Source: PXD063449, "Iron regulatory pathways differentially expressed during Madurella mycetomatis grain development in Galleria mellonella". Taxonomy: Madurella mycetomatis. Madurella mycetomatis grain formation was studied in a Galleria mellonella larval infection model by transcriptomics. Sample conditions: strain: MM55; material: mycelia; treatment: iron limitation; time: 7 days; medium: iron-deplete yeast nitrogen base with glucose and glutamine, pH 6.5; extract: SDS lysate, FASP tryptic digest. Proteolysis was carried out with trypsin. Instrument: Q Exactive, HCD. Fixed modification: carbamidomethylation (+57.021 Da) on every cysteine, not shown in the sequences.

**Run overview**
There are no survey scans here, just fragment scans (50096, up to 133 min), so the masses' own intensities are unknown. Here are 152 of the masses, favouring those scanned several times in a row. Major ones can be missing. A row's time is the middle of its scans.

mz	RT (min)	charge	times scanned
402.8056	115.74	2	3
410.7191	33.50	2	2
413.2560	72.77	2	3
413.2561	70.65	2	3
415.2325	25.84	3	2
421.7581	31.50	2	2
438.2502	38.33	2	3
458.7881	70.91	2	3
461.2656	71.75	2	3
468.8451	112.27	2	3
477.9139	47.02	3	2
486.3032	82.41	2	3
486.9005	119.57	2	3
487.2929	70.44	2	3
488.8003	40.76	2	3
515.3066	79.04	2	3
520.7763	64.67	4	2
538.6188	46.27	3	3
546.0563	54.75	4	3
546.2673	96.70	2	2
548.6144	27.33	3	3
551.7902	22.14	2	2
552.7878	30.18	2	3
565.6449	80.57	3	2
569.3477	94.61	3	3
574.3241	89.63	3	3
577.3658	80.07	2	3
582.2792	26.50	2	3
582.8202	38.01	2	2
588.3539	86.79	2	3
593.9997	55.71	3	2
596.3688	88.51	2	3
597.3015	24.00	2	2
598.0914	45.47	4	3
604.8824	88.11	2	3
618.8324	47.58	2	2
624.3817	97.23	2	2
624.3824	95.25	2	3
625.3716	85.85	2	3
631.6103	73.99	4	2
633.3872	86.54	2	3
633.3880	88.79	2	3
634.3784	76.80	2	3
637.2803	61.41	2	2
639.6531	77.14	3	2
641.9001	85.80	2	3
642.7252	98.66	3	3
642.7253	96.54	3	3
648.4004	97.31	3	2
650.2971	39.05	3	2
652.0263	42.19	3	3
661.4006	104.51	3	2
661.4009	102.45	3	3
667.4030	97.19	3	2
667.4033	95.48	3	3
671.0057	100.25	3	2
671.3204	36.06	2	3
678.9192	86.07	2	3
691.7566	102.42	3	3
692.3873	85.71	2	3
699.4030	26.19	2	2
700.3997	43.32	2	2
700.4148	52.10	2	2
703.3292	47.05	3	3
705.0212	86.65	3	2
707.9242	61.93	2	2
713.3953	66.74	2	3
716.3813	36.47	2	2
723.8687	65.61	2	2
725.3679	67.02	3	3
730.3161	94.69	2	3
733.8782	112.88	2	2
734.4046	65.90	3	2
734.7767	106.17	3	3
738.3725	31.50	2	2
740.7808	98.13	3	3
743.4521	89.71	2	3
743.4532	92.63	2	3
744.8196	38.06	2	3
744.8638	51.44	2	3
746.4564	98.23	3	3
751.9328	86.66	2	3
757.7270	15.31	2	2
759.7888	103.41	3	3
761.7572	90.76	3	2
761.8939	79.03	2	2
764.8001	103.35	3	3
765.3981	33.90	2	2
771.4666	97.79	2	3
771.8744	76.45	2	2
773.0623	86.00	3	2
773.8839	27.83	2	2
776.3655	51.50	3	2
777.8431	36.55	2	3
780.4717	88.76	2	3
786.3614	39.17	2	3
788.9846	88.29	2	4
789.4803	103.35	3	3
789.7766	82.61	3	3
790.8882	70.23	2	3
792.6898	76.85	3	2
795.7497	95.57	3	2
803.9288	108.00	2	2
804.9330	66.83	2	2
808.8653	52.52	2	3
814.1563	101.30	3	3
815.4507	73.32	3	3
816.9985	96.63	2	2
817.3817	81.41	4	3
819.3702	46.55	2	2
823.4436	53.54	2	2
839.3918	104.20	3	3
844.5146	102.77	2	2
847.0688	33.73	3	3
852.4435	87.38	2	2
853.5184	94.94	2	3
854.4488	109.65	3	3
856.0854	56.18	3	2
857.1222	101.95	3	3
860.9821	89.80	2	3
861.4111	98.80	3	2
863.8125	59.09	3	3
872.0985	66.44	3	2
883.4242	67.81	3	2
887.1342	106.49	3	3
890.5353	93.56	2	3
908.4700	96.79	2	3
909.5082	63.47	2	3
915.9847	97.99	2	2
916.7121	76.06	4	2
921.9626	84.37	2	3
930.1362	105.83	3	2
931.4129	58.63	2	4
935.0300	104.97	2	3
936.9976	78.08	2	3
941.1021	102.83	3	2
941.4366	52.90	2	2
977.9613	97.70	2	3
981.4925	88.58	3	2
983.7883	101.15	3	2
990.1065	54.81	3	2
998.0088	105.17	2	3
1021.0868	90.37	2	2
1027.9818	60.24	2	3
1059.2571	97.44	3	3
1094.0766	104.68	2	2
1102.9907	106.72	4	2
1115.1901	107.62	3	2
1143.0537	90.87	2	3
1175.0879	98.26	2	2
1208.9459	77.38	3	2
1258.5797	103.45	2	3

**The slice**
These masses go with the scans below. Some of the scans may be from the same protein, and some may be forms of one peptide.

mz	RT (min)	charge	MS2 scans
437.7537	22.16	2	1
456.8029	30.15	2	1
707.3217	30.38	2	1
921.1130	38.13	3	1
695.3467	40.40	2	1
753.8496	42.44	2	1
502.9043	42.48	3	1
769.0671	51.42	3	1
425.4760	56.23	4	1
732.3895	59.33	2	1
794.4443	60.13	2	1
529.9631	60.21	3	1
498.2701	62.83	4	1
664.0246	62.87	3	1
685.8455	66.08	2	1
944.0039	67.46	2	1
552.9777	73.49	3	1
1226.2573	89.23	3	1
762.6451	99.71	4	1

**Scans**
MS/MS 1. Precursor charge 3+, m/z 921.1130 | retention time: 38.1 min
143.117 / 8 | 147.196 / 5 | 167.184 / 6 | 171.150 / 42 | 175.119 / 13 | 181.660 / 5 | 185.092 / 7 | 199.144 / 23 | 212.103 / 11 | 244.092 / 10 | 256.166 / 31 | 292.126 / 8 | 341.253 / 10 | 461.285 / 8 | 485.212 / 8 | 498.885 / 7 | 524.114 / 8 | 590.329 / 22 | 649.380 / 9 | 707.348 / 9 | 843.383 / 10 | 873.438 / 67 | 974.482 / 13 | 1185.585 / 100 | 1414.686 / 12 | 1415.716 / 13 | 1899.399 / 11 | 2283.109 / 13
Candidates:
* VVGILESDYQDQTQPNTPADEASKR (90%)
Ion assignments:
175.12,y1
461.29,y4
590.33,y5
873.44,y8
974.48,y9
1185.59,y11
1414.69,y13
199.14,b2
256.17,b3
171.15,a2
212.10,internal PN
244.09,internal QD

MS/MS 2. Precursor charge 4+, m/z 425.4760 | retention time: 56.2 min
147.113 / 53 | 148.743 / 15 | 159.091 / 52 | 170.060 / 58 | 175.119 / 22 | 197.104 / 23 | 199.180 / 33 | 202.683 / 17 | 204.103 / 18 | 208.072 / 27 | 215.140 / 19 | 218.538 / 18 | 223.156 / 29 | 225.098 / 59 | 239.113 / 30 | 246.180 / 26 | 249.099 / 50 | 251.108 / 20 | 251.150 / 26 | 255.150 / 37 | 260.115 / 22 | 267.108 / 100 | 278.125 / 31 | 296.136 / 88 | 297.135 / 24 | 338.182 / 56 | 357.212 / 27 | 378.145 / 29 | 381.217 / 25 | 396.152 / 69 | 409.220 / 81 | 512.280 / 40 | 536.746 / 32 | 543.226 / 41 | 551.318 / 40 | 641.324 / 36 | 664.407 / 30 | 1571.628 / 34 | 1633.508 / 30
Candidates:
* IASHLIEFFEHEVK (90%)
Ion assignments:
147.11,y1
246.18,y2
512.28,y4
641.32,y5
409.22,b4
357.21,y3-H2O

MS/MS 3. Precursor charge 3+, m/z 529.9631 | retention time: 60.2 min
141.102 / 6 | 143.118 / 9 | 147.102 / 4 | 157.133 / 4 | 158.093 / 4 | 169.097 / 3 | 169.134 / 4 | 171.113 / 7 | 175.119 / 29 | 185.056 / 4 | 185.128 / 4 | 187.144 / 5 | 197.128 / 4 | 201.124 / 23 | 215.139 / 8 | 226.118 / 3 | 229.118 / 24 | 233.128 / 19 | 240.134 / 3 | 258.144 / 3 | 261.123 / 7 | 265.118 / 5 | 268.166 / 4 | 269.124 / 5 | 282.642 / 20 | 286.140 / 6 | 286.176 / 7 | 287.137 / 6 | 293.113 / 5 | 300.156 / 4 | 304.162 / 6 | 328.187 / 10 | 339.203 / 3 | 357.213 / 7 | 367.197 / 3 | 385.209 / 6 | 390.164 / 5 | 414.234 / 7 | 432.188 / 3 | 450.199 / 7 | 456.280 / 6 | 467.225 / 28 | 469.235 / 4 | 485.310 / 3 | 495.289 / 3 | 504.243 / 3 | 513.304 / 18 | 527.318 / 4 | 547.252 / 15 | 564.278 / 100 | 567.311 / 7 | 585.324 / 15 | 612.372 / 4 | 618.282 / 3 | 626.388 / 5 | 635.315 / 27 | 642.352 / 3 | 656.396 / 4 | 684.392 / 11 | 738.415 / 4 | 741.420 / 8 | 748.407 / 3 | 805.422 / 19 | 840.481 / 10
Candidates:
* DLVKEVVGLAPYER (99%)
Ion assignments:
175.12,y1
304.16,y2
467.23,y3
564.28,y4
282.64,y4(2+)
635.32,y5
805.42,y7
229.12,b2
328.19,b3
456.28,b4
585.32,b5
684.39,b6
840.48,b8
158.09,y1-NH3
287.14,y2-NH3
450.20,y3-NH3
547.25,y4-NH3
618.28,y5-NH3
567.31,b5-H2O
201.12,a2
656.40,a6
141.10,internal AP-CO
143.12,internal GL-CO
157.13,internal LA-CO
169.10,internal AP
171.11,internal GL
185.13,internal LA
233.13,internal PY-CO
240.13,internal KE-H2O
258.14,internal KE
261.12,internal PY
265.12,internal YE-CO
293.11,internal YE
339.20,internal GLAP
357.21,internal VKE
385.21,internal EVVG
390.16,internal PYE

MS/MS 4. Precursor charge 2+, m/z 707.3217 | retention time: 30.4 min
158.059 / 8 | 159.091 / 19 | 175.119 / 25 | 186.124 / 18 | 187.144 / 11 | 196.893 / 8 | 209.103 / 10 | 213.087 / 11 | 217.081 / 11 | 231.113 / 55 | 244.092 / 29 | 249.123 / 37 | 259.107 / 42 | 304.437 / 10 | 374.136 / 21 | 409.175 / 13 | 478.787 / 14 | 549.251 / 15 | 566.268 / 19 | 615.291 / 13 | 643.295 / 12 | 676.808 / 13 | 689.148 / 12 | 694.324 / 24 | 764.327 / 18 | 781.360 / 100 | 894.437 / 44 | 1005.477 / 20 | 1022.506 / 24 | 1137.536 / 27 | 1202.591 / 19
Candidates:
* EFDQLSQNYNR (99%)
Ion assignments:
175.12,y1
566.27,y4
694.32,y5
781.36,y6
894.44,y7
1022.51,y8
1137.54,y9
549.25,y4-NH3
764.33,y6-NH3
1005.48,y8-NH3
259.11,b2-H2O
374.14,b3-H2O
249.12,a2
244.09,internal DQ

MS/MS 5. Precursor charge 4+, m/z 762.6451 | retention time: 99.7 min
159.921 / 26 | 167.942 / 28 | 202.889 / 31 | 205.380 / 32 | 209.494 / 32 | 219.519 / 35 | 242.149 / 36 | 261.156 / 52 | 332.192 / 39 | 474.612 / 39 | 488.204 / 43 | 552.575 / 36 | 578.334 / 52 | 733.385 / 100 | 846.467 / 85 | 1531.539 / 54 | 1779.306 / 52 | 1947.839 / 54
Candidates:
* LQTAADELSAMLNEEELKDAALLVFANK (60%)
Ion assignments:
261.16,y2
332.19,y3
578.33,y5
242.15,b2

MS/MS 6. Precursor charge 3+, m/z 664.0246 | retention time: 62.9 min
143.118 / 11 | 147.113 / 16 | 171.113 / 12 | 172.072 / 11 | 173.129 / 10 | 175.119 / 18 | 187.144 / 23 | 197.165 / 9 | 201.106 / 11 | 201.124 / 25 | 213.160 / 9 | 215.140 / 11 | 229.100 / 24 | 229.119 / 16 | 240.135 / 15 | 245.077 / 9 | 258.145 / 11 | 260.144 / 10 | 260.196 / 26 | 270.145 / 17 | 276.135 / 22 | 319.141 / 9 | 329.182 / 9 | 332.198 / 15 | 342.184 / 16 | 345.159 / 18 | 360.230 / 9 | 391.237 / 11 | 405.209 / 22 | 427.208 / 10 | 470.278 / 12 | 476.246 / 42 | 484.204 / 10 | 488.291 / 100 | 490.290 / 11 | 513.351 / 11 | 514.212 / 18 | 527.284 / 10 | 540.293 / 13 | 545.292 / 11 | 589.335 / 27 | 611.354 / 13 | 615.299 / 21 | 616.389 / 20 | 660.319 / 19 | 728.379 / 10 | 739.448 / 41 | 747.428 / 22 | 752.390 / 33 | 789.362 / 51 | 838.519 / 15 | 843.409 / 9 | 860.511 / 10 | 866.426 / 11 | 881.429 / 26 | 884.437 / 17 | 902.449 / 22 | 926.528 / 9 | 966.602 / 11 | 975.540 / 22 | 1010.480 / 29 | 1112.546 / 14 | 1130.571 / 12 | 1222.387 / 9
Candidates:
* SSIKEDEILDIMKPMLK (99%)
Ion assignments:
147.11,y1
260.20,y2
391.24,y3
488.29,y4
616.39,y5
747.43,y6
860.51,y7
975.54,y8
545.29,b5
660.32,b6
789.36,b7
902.45,b8
1130.57,b10
470.28,y4-H2O
270.15,b3-H2O
527.28,b5-H2O
884.44,b8-H2O
1112.55,b10-H2O
342.18,internal PML

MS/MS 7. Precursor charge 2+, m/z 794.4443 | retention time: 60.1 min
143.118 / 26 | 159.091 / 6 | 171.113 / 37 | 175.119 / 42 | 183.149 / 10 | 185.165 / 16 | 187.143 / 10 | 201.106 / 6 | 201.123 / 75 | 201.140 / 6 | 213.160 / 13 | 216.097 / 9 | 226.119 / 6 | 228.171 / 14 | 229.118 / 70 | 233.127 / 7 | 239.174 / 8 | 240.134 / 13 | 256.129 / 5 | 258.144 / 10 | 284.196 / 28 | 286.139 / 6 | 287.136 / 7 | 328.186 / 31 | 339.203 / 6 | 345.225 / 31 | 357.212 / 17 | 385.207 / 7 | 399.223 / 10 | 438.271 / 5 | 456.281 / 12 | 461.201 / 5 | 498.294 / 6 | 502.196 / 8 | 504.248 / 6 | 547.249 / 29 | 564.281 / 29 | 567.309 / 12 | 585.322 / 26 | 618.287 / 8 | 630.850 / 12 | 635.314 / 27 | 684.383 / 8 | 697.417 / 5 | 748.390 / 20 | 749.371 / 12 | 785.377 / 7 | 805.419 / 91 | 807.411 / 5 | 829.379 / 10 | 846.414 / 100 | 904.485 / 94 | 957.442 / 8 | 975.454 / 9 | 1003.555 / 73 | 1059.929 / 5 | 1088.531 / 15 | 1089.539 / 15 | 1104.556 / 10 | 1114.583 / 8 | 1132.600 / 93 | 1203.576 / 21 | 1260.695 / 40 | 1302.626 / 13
The same neutral mass as scan 3, at another charge and at about the same time. Shared peaks include scan 3's b2, b3, b4, b5, y1, y4, y5 and y7.
Candidates:
* DLVKEVVGLAPYER (99%)
Ion assignments:
175.12,y1
564.28,y4
635.31,y5
805.42,y7
904.49,y8
1003.56,y9
1132.60,y10
1260.70,y11
630.85,y11(2+)
229.12,b2
328.19,b3
456.28,b4
585.32,b5
287.14,y2-NH3
547.25,y4-NH3
618.29,y5-NH3
1114.58,y10-H2O
438.27,b4-H2O
567.31,b5-H2O
201.12,a2
185.17,internal LV-CO
213.16,internal LV
228.17,internal VK
240.13,internal KE-H2O
258.14,internal KE
339.20,internal GLAP
357.21,internal VKE
385.21,internal EVVG
461.20,internal APYE
Probable second peptide in the scan: AVLVDLEPGTMDAVR/2 at m/z 793.41, with b2 171.11, b3 284.20, y3 345.23, b5 498.29, y8 846.41, y9 975.45, y12 1302.63

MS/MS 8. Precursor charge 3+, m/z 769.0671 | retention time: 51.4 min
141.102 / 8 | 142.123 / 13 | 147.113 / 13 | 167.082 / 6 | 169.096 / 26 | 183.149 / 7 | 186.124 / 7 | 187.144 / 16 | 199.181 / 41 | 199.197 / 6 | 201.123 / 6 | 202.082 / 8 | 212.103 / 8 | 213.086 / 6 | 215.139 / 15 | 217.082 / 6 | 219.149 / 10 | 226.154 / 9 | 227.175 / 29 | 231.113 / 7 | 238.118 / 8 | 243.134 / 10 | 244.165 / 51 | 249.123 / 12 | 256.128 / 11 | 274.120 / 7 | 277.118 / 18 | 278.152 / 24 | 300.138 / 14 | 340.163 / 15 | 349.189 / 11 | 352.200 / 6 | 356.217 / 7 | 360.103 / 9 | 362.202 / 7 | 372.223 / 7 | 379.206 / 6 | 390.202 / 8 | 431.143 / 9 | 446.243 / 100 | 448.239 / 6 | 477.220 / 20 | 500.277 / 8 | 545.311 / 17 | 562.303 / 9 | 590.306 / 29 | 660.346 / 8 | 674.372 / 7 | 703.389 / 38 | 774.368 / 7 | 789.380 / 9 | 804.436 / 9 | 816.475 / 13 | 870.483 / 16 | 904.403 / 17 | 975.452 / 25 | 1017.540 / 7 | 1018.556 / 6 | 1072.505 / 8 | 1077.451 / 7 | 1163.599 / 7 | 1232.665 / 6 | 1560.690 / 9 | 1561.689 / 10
Candidates:
* LTPNQHLILSNVADEDVPAMK (99%)
Ion assignments:
147.11,y1
278.15,y2
349.19,y3
446.24,y4
545.31,y5
789.38,y7
904.40,y8
975.45,y9
215.14,b2
804.44,b7
187.14,a2
300.14,internal PAM
340.16,internal PNQ
360.10,internal DED
379.21,internal QHL
431.14,internal ADED
477.22,internal PNQH
590.31,internal PNQHL
703.39,internal PNQHLI

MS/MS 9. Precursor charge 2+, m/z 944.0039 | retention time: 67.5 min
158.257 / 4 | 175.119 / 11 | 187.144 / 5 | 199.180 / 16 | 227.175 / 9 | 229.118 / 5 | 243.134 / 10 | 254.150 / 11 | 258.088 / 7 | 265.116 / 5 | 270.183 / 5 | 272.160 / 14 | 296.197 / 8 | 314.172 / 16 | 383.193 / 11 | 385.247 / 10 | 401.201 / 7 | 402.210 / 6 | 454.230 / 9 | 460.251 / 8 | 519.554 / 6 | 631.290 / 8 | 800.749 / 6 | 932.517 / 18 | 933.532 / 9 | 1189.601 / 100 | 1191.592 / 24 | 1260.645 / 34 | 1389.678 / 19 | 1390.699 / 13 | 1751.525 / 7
Candidates:
* LISALEAPCPYIVGVER (99%)
Ion assignments:
175.12,y1
460.25,y4
932.52,y8
1189.60,y10
1260.65,y11
1389.68,y12
227.18,b2
385.25,b4
296.20,b3-H2O
199.18,a2
229.12,internal VE
243.13,internal LE
254.15,internal ISA-H2O
258.09,internal PC
270.18,internal IVG
272.16,internal ISA
314.17,internal ALE
401.20,internal SALE
631.29,internal PCPYI

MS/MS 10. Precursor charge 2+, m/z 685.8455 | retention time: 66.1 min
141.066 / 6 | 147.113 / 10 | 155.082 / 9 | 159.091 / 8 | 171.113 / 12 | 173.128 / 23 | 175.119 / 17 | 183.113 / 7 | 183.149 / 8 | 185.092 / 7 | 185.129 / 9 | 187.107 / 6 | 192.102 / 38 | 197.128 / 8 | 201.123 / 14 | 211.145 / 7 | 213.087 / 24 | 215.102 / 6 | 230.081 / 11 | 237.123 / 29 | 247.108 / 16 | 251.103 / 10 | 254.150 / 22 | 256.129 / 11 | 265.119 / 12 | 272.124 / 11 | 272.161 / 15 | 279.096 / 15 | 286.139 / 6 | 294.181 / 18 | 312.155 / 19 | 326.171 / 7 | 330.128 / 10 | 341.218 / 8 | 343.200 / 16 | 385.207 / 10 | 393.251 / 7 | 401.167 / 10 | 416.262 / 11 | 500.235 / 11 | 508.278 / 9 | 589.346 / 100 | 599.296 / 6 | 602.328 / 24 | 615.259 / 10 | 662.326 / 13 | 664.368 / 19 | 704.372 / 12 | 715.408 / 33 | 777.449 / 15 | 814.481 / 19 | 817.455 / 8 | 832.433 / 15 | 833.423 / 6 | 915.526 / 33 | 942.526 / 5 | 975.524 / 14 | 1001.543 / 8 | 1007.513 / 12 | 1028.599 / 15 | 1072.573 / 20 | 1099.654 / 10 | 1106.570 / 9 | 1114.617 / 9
Candidates:
* YTVDDLGVDVFK (99%)
Ion assignments:
147.11,y1
294.18,y2
393.25,y3
508.28,y4
664.37,y6
777.45,y7
1007.51,y9
1106.57,y10
265.12,b2
247.11,b2-H2O
237.12,a2
272.12,internal GVD
286.14,internal DLG
330.13,internal VDD
385.21,internal DLGV
401.17,internal DDLG
Probable second peptide in the scan: ASLALTVIGEAGLR/2 at m/z 685.90, with y1 175.12, b3 272.16, b4 343.20, y4 416.26, y6 602.33, y7 715.41, y8 814.48, y9 915.53, y11 1099.65

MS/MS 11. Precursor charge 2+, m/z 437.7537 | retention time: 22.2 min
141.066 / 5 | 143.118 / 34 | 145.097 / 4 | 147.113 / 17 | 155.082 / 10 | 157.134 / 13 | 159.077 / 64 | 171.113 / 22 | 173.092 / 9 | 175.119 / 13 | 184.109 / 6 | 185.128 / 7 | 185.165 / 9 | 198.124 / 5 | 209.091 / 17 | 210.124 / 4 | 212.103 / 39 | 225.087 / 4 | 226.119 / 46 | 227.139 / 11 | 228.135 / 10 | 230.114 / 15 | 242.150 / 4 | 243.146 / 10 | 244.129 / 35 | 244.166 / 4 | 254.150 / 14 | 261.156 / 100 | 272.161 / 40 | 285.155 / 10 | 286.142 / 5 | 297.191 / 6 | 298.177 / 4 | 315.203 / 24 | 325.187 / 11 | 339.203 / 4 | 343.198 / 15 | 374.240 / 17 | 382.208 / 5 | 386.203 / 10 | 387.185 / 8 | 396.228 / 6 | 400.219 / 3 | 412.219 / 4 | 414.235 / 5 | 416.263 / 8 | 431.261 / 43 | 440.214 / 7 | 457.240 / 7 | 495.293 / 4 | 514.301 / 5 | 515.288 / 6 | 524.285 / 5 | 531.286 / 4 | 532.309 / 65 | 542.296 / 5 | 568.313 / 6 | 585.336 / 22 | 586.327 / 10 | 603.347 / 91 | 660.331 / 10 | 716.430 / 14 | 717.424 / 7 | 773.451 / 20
Candidates:
* TGLATGLNK (99%)
Ion assignments:
147.11,y1
261.16,y2
374.24,y3
431.26,y4
532.31,y5
603.35,y6
716.43,y7
773.45,y8
159.08,b2
272.16,b3
343.20,b4
243.15,y2-H2O
244.13,y2-NH3
414.24,y4-NH3
514.30,y5-H2O
515.29,y5-NH3
585.34,y6-H2O
141.07,b2-H2O
254.15,b3-H2O
325.19,b4-H2O
244.17,a3
315.20,a4
143.12,internal GL-CO
145.10,internal AT-CO
155.08,internal AT-H2O
157.13,internal LA-CO
171.11,internal GL
173.09,internal AT
185.13,internal LA
212.10,internal ATG-H2O
228.14,internal LN
230.11,internal ATG
242.15,internal GLA
285.16,internal GLN
386.20,internal TGLN

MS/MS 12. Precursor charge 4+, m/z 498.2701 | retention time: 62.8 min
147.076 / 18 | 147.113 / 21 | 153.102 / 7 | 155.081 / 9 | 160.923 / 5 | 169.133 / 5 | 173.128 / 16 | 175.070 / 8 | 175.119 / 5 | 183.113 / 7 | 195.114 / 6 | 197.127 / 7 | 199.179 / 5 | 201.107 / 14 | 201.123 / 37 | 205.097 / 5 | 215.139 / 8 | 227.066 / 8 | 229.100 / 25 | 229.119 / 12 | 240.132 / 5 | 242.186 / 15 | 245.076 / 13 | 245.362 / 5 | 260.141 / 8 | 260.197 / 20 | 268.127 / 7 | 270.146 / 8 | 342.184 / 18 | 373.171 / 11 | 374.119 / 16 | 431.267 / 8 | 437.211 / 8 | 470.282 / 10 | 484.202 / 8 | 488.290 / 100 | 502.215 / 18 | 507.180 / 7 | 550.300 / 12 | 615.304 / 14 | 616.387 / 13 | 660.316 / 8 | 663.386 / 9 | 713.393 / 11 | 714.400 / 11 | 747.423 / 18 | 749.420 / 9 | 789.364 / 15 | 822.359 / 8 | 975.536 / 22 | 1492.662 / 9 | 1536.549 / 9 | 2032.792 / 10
The same neutral mass as scan 6, at another charge and at about the same time. The peaks in common include scan 6's b6, b7, y1, y2, y4, y5, y6 and y8.
Candidates:
* SSIKEDEILDIMKPMLK (99%)
Ion assignments:
147.11,y1
260.20,y2
488.29,y4
616.39,y5
747.42,y6
975.54,y8
175.07,b2
660.32,b6
789.36,b7
242.19,y2-H2O
470.28,y4-H2O
270.15,b3-H2O
147.08,a2
342.18,internal PML
373.17,internal KED
374.12,internal EDE
502.22,internal KEDE

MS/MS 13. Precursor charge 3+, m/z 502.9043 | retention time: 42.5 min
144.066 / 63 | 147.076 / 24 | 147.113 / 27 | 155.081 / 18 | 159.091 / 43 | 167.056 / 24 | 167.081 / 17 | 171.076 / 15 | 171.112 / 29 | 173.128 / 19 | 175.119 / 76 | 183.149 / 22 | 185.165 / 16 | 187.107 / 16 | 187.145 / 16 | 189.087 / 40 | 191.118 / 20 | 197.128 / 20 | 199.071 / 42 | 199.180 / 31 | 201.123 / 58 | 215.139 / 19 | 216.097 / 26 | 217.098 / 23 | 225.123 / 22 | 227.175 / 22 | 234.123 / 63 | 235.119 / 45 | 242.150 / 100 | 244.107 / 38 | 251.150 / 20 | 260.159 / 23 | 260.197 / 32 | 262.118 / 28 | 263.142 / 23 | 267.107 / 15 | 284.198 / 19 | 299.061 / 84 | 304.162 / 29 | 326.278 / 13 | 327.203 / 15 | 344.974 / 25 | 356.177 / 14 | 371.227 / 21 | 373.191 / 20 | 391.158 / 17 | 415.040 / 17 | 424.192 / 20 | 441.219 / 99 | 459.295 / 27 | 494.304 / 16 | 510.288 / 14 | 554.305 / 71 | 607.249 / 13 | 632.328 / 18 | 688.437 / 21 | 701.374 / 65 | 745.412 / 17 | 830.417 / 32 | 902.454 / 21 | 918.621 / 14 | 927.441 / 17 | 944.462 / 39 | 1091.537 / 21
Candidates:
* DTQAFNEFIHER (99%)
Ion assignments:
175.12,y1
304.16,y2
441.22,y3
554.31,y4
701.37,y5
830.42,y6
944.46,y7
1091.54,y8
424.19,y3-NH3
927.44,y7-NH3
199.07,b2-H2O
189.09,a2
391.16,internal FNE

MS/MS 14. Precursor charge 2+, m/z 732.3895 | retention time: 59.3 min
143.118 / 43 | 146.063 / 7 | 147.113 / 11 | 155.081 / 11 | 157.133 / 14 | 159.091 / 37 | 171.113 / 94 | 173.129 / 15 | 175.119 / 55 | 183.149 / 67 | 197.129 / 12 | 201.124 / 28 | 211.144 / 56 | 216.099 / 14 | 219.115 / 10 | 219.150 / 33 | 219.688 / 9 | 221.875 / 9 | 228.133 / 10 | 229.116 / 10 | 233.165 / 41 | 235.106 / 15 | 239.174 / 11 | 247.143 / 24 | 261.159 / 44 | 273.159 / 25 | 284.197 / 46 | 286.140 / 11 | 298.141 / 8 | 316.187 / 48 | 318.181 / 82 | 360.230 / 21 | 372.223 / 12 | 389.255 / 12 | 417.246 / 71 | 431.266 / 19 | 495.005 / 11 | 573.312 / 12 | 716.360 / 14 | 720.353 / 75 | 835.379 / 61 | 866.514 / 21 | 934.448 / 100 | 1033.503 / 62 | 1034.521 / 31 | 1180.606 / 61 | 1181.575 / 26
Candidates:
* AVIFVVDSTDIER (99%)
Ion assignments:
175.12,y1
417.25,y3
720.35,y6
835.38,y7
934.45,y8
171.11,b2
284.20,b3
431.27,b4
143.12,a2
219.15,internal FV-CO
233.17,internal IF-CO
247.14,internal FV
261.16,internal IF
360.23,internal VIF

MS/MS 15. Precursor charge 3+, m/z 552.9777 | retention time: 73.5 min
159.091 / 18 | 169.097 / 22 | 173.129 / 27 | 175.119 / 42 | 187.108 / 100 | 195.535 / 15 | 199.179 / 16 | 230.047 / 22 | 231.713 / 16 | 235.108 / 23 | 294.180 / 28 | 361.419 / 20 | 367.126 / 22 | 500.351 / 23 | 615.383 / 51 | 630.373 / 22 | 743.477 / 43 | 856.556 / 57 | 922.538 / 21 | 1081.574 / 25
Candidates:
* DVEEGSALLKDLLVR (90%)
Ion assignments:
175.12,y1
500.35,y4
615.38,y5
743.48,y6
856.56,y7
187.11,a2

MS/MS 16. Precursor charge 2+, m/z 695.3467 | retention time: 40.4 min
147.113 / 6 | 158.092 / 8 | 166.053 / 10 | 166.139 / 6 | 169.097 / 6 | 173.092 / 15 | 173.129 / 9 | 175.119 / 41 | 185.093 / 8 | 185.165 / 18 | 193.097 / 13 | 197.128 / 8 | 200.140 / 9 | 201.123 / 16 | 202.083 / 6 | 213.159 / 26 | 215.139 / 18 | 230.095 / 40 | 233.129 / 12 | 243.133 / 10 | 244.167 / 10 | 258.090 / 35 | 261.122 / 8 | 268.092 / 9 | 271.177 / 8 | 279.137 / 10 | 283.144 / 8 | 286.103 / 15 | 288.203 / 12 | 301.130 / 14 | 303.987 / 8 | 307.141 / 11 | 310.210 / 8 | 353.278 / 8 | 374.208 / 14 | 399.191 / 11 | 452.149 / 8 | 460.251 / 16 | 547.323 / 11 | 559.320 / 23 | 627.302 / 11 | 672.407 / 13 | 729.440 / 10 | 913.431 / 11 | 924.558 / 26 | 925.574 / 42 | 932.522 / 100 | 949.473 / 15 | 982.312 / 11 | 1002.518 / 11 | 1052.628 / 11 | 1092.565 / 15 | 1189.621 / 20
Relative to scan 9, the neutral mass is about 497.31 Da lighter. Shared peaks include scan 9's y1, y4, y8 and y10.
Candidates:
* EAPCPYIVGVER (99%)
Ion assignments:
175.12,y1
460.25,y4
559.32,y5
672.41,y6
932.52,y8
1092.57,y9
1189.62,y10
158.09,y1-NH3
173.09,a2
374.21,internal PYI

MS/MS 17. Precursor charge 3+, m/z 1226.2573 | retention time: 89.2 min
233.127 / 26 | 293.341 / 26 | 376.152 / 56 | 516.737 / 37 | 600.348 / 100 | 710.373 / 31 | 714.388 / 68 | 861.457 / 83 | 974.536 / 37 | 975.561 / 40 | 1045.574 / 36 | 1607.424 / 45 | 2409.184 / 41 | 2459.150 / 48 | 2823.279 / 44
Candidates:
* YGVAAGPPPYAVEAFPYDAYSAENEALFNPVTQR selected as M+2 (60%)
Ion assignments:
600.35,y5
714.39,y6
861.46,y7
974.54,y8
1045.57,y9
376.15,internal PYD

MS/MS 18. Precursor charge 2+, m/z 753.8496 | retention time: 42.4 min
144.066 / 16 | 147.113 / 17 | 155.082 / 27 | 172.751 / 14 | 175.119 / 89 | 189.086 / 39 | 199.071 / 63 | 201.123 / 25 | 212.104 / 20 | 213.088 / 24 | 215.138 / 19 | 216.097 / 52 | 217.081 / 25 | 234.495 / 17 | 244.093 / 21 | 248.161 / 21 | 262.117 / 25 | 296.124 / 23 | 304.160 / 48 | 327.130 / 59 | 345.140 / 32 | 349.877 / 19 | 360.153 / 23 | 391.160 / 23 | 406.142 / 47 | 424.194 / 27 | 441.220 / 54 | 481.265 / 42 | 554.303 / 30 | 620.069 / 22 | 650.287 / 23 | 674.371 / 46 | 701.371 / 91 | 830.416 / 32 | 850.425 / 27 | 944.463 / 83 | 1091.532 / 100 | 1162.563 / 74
The same neutral mass as scan 13, in a different charge state and at about the same time. The peaks in common include that scan's y1, y2, y3, y4, y5, y6, y7 and y8.
Candidates:
* DTQAFNEFIHER (99%)
Ion assignments:
175.12,y1
304.16,y2
441.22,y3
554.30,y4
701.37,y5
830.42,y6
944.46,y7
1091.53,y8
1162.56,y9
217.08,b2
345.14,b3
424.19,y3-NH3
199.07,b2-H2O
327.13,b3-H2O
189.09,a2
216.10,internal NE-CO
244.09,internal NE
262.12,internal FN
391.16,internal FNE

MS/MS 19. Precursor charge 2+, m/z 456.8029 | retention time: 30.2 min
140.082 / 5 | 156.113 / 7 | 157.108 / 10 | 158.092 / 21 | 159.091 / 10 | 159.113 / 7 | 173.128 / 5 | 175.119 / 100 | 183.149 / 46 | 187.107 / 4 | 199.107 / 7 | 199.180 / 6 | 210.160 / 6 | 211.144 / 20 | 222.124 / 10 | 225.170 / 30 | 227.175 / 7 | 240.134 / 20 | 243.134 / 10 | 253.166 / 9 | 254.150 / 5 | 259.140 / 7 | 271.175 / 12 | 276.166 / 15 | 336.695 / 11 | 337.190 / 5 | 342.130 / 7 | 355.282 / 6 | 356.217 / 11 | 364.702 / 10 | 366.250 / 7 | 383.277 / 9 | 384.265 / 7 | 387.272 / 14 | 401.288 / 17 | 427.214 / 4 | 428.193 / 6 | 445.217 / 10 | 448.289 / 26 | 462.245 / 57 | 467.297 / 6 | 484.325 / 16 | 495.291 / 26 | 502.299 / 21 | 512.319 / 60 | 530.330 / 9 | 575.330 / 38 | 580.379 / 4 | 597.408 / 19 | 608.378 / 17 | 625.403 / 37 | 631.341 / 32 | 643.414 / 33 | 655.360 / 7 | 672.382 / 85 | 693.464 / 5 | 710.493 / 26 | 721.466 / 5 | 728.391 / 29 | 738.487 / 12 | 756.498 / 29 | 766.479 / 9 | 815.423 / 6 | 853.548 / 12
Candidates:
* RIIELLR (65%)
* RLLEILR (30%)
Leucine and isoleucine cannot be told apart here.
Ion assignments for the leading candidate:
175.12,y1
401.29,y3
530.33,y4
643.41,y5
756.50,y6
383.28,b3
512.32,b4
625.40,b5
738.49,b6
157.11,y1-H2O
158.09,y1-NH3
271.18,y2-NH3
384.27,y3-NH3
253.17,b2-NH3
366.25,b3-NH3
495.29,b4-NH3
608.38,b5-NH3
721.47,b6-NH3
355.28,a3
484.33,a4
597.41,a5
710.49,a6
448.29,p-NH3(2+)
356.22,internal IIE

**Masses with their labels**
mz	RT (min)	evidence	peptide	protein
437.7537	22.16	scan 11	TGLATGLNK	60S ribosomal protein L36 (A0A175W4P3)
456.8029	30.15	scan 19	RIIELLR (I or L uncertain)	60S ribosomal protein L36 (A0A175W4P3)
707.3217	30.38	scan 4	EFDQLSQNYNR	DNA mismatch repair protein msh-2 (A0A175VXT7)
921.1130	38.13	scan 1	VVGILESDYQDQTQPNTPADEASKR	Acetyl-CoA hydrolase (A0A175W4H0)
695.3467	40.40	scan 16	EAPCPYIVGVER	DENN domain-containing protein 5B (A0A175WBW6)
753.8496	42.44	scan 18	DTQAFNEFIHER	DENN domain-containing protein 5B (A0A175WBW6)
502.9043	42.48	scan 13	DTQAFNEFIHER	DENN domain-containing protein 5B (A0A175WBW6)
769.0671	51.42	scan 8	LTPNQHLILSNVADEDVPAMK	Sulfite reductase [NADPH] subunit beta (A0A175W523)
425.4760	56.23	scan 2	IASHLIEFFEHEVK	Acetyl-CoA hydrolase (A0A175W4H0)
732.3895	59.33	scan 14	AVIFVVDSTDIER	ADP-ribosylation factor-like protein 1 (A0A175VUR1)
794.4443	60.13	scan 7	DLVKEVVGLAPYER	60S ribosomal protein L36 (A0A175W4P3)
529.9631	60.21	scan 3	DLVKEVVGLAPYER	60S ribosomal protein L36 (A0A175W4P3)
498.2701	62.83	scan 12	SSIKEDEILDIMKPMLK	Sulfite reductase [NADPH] subunit beta (A0A175W523)
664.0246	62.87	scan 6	SSIKEDEILDIMKPMLK	Sulfite reductase [NADPH] subunit beta (A0A175W523)
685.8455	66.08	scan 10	YTVDDLGVDVFK	Sulfite reductase [NADPH] subunit beta (A0A175W523)
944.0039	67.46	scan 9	LISALEAPCPYIVGVER	DENN domain-containing protein 5B (A0A175WBW6)
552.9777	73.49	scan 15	DVEEGSALLKDLLVR	DNA mismatch repair protein msh-2 (A0A175VXT7)
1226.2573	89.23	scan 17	YGVAAGPPPYAVEAFPYDAYSAENEALFNPVTQR selected as M+2 (uncertain)	DENN domain-containing protein 5B (A0A175WBW6), if the peptide is right
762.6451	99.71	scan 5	LQTAADELSAMLNEEELKDAALLVFANK (uncertain)	ADP-ribosylation factor-like protein 1 (A0A175VUR1), if the peptide is right

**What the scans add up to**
- Scans 1 and 2: 2 peptides of Acetyl-CoA hydrolase (MMYC01_206240, A0A175W4H0). These scans cover residues 228-266 of its 526 residues.
- Scans 3, 7, 11 and 19: 3 peptides of 60S ribosomal protein L36 (MMYC01_205864, A0A175W4P3). These scans cover residues 11-19 and 48-68 of its 108 residues.
- Scans 4 and 15: 2 peptides of DNA mismatch repair protein msh-2 (MMYC01_206184, A0A175VXT7). These scans cover residues 455-465 and 780-794 of its 835 residues.
- Scans 6, 8, 10 and 12: 3 peptides of Sulfite reductase [NADPH] subunit beta (MMYC01_205688, A0A175W523). These scans cover residues 1256-1267, 1339-1359 and 1468-1484 of its 1527 residues.
- Scans 9, 13, 16 and 18: 3 peptides of DENN domain-containing protein 5B (MMYC01_201404, A0A175WBW6). These scans cover residues 616-632 and 1009-1020 of its 1158 residues. Scan 17 may belong here too.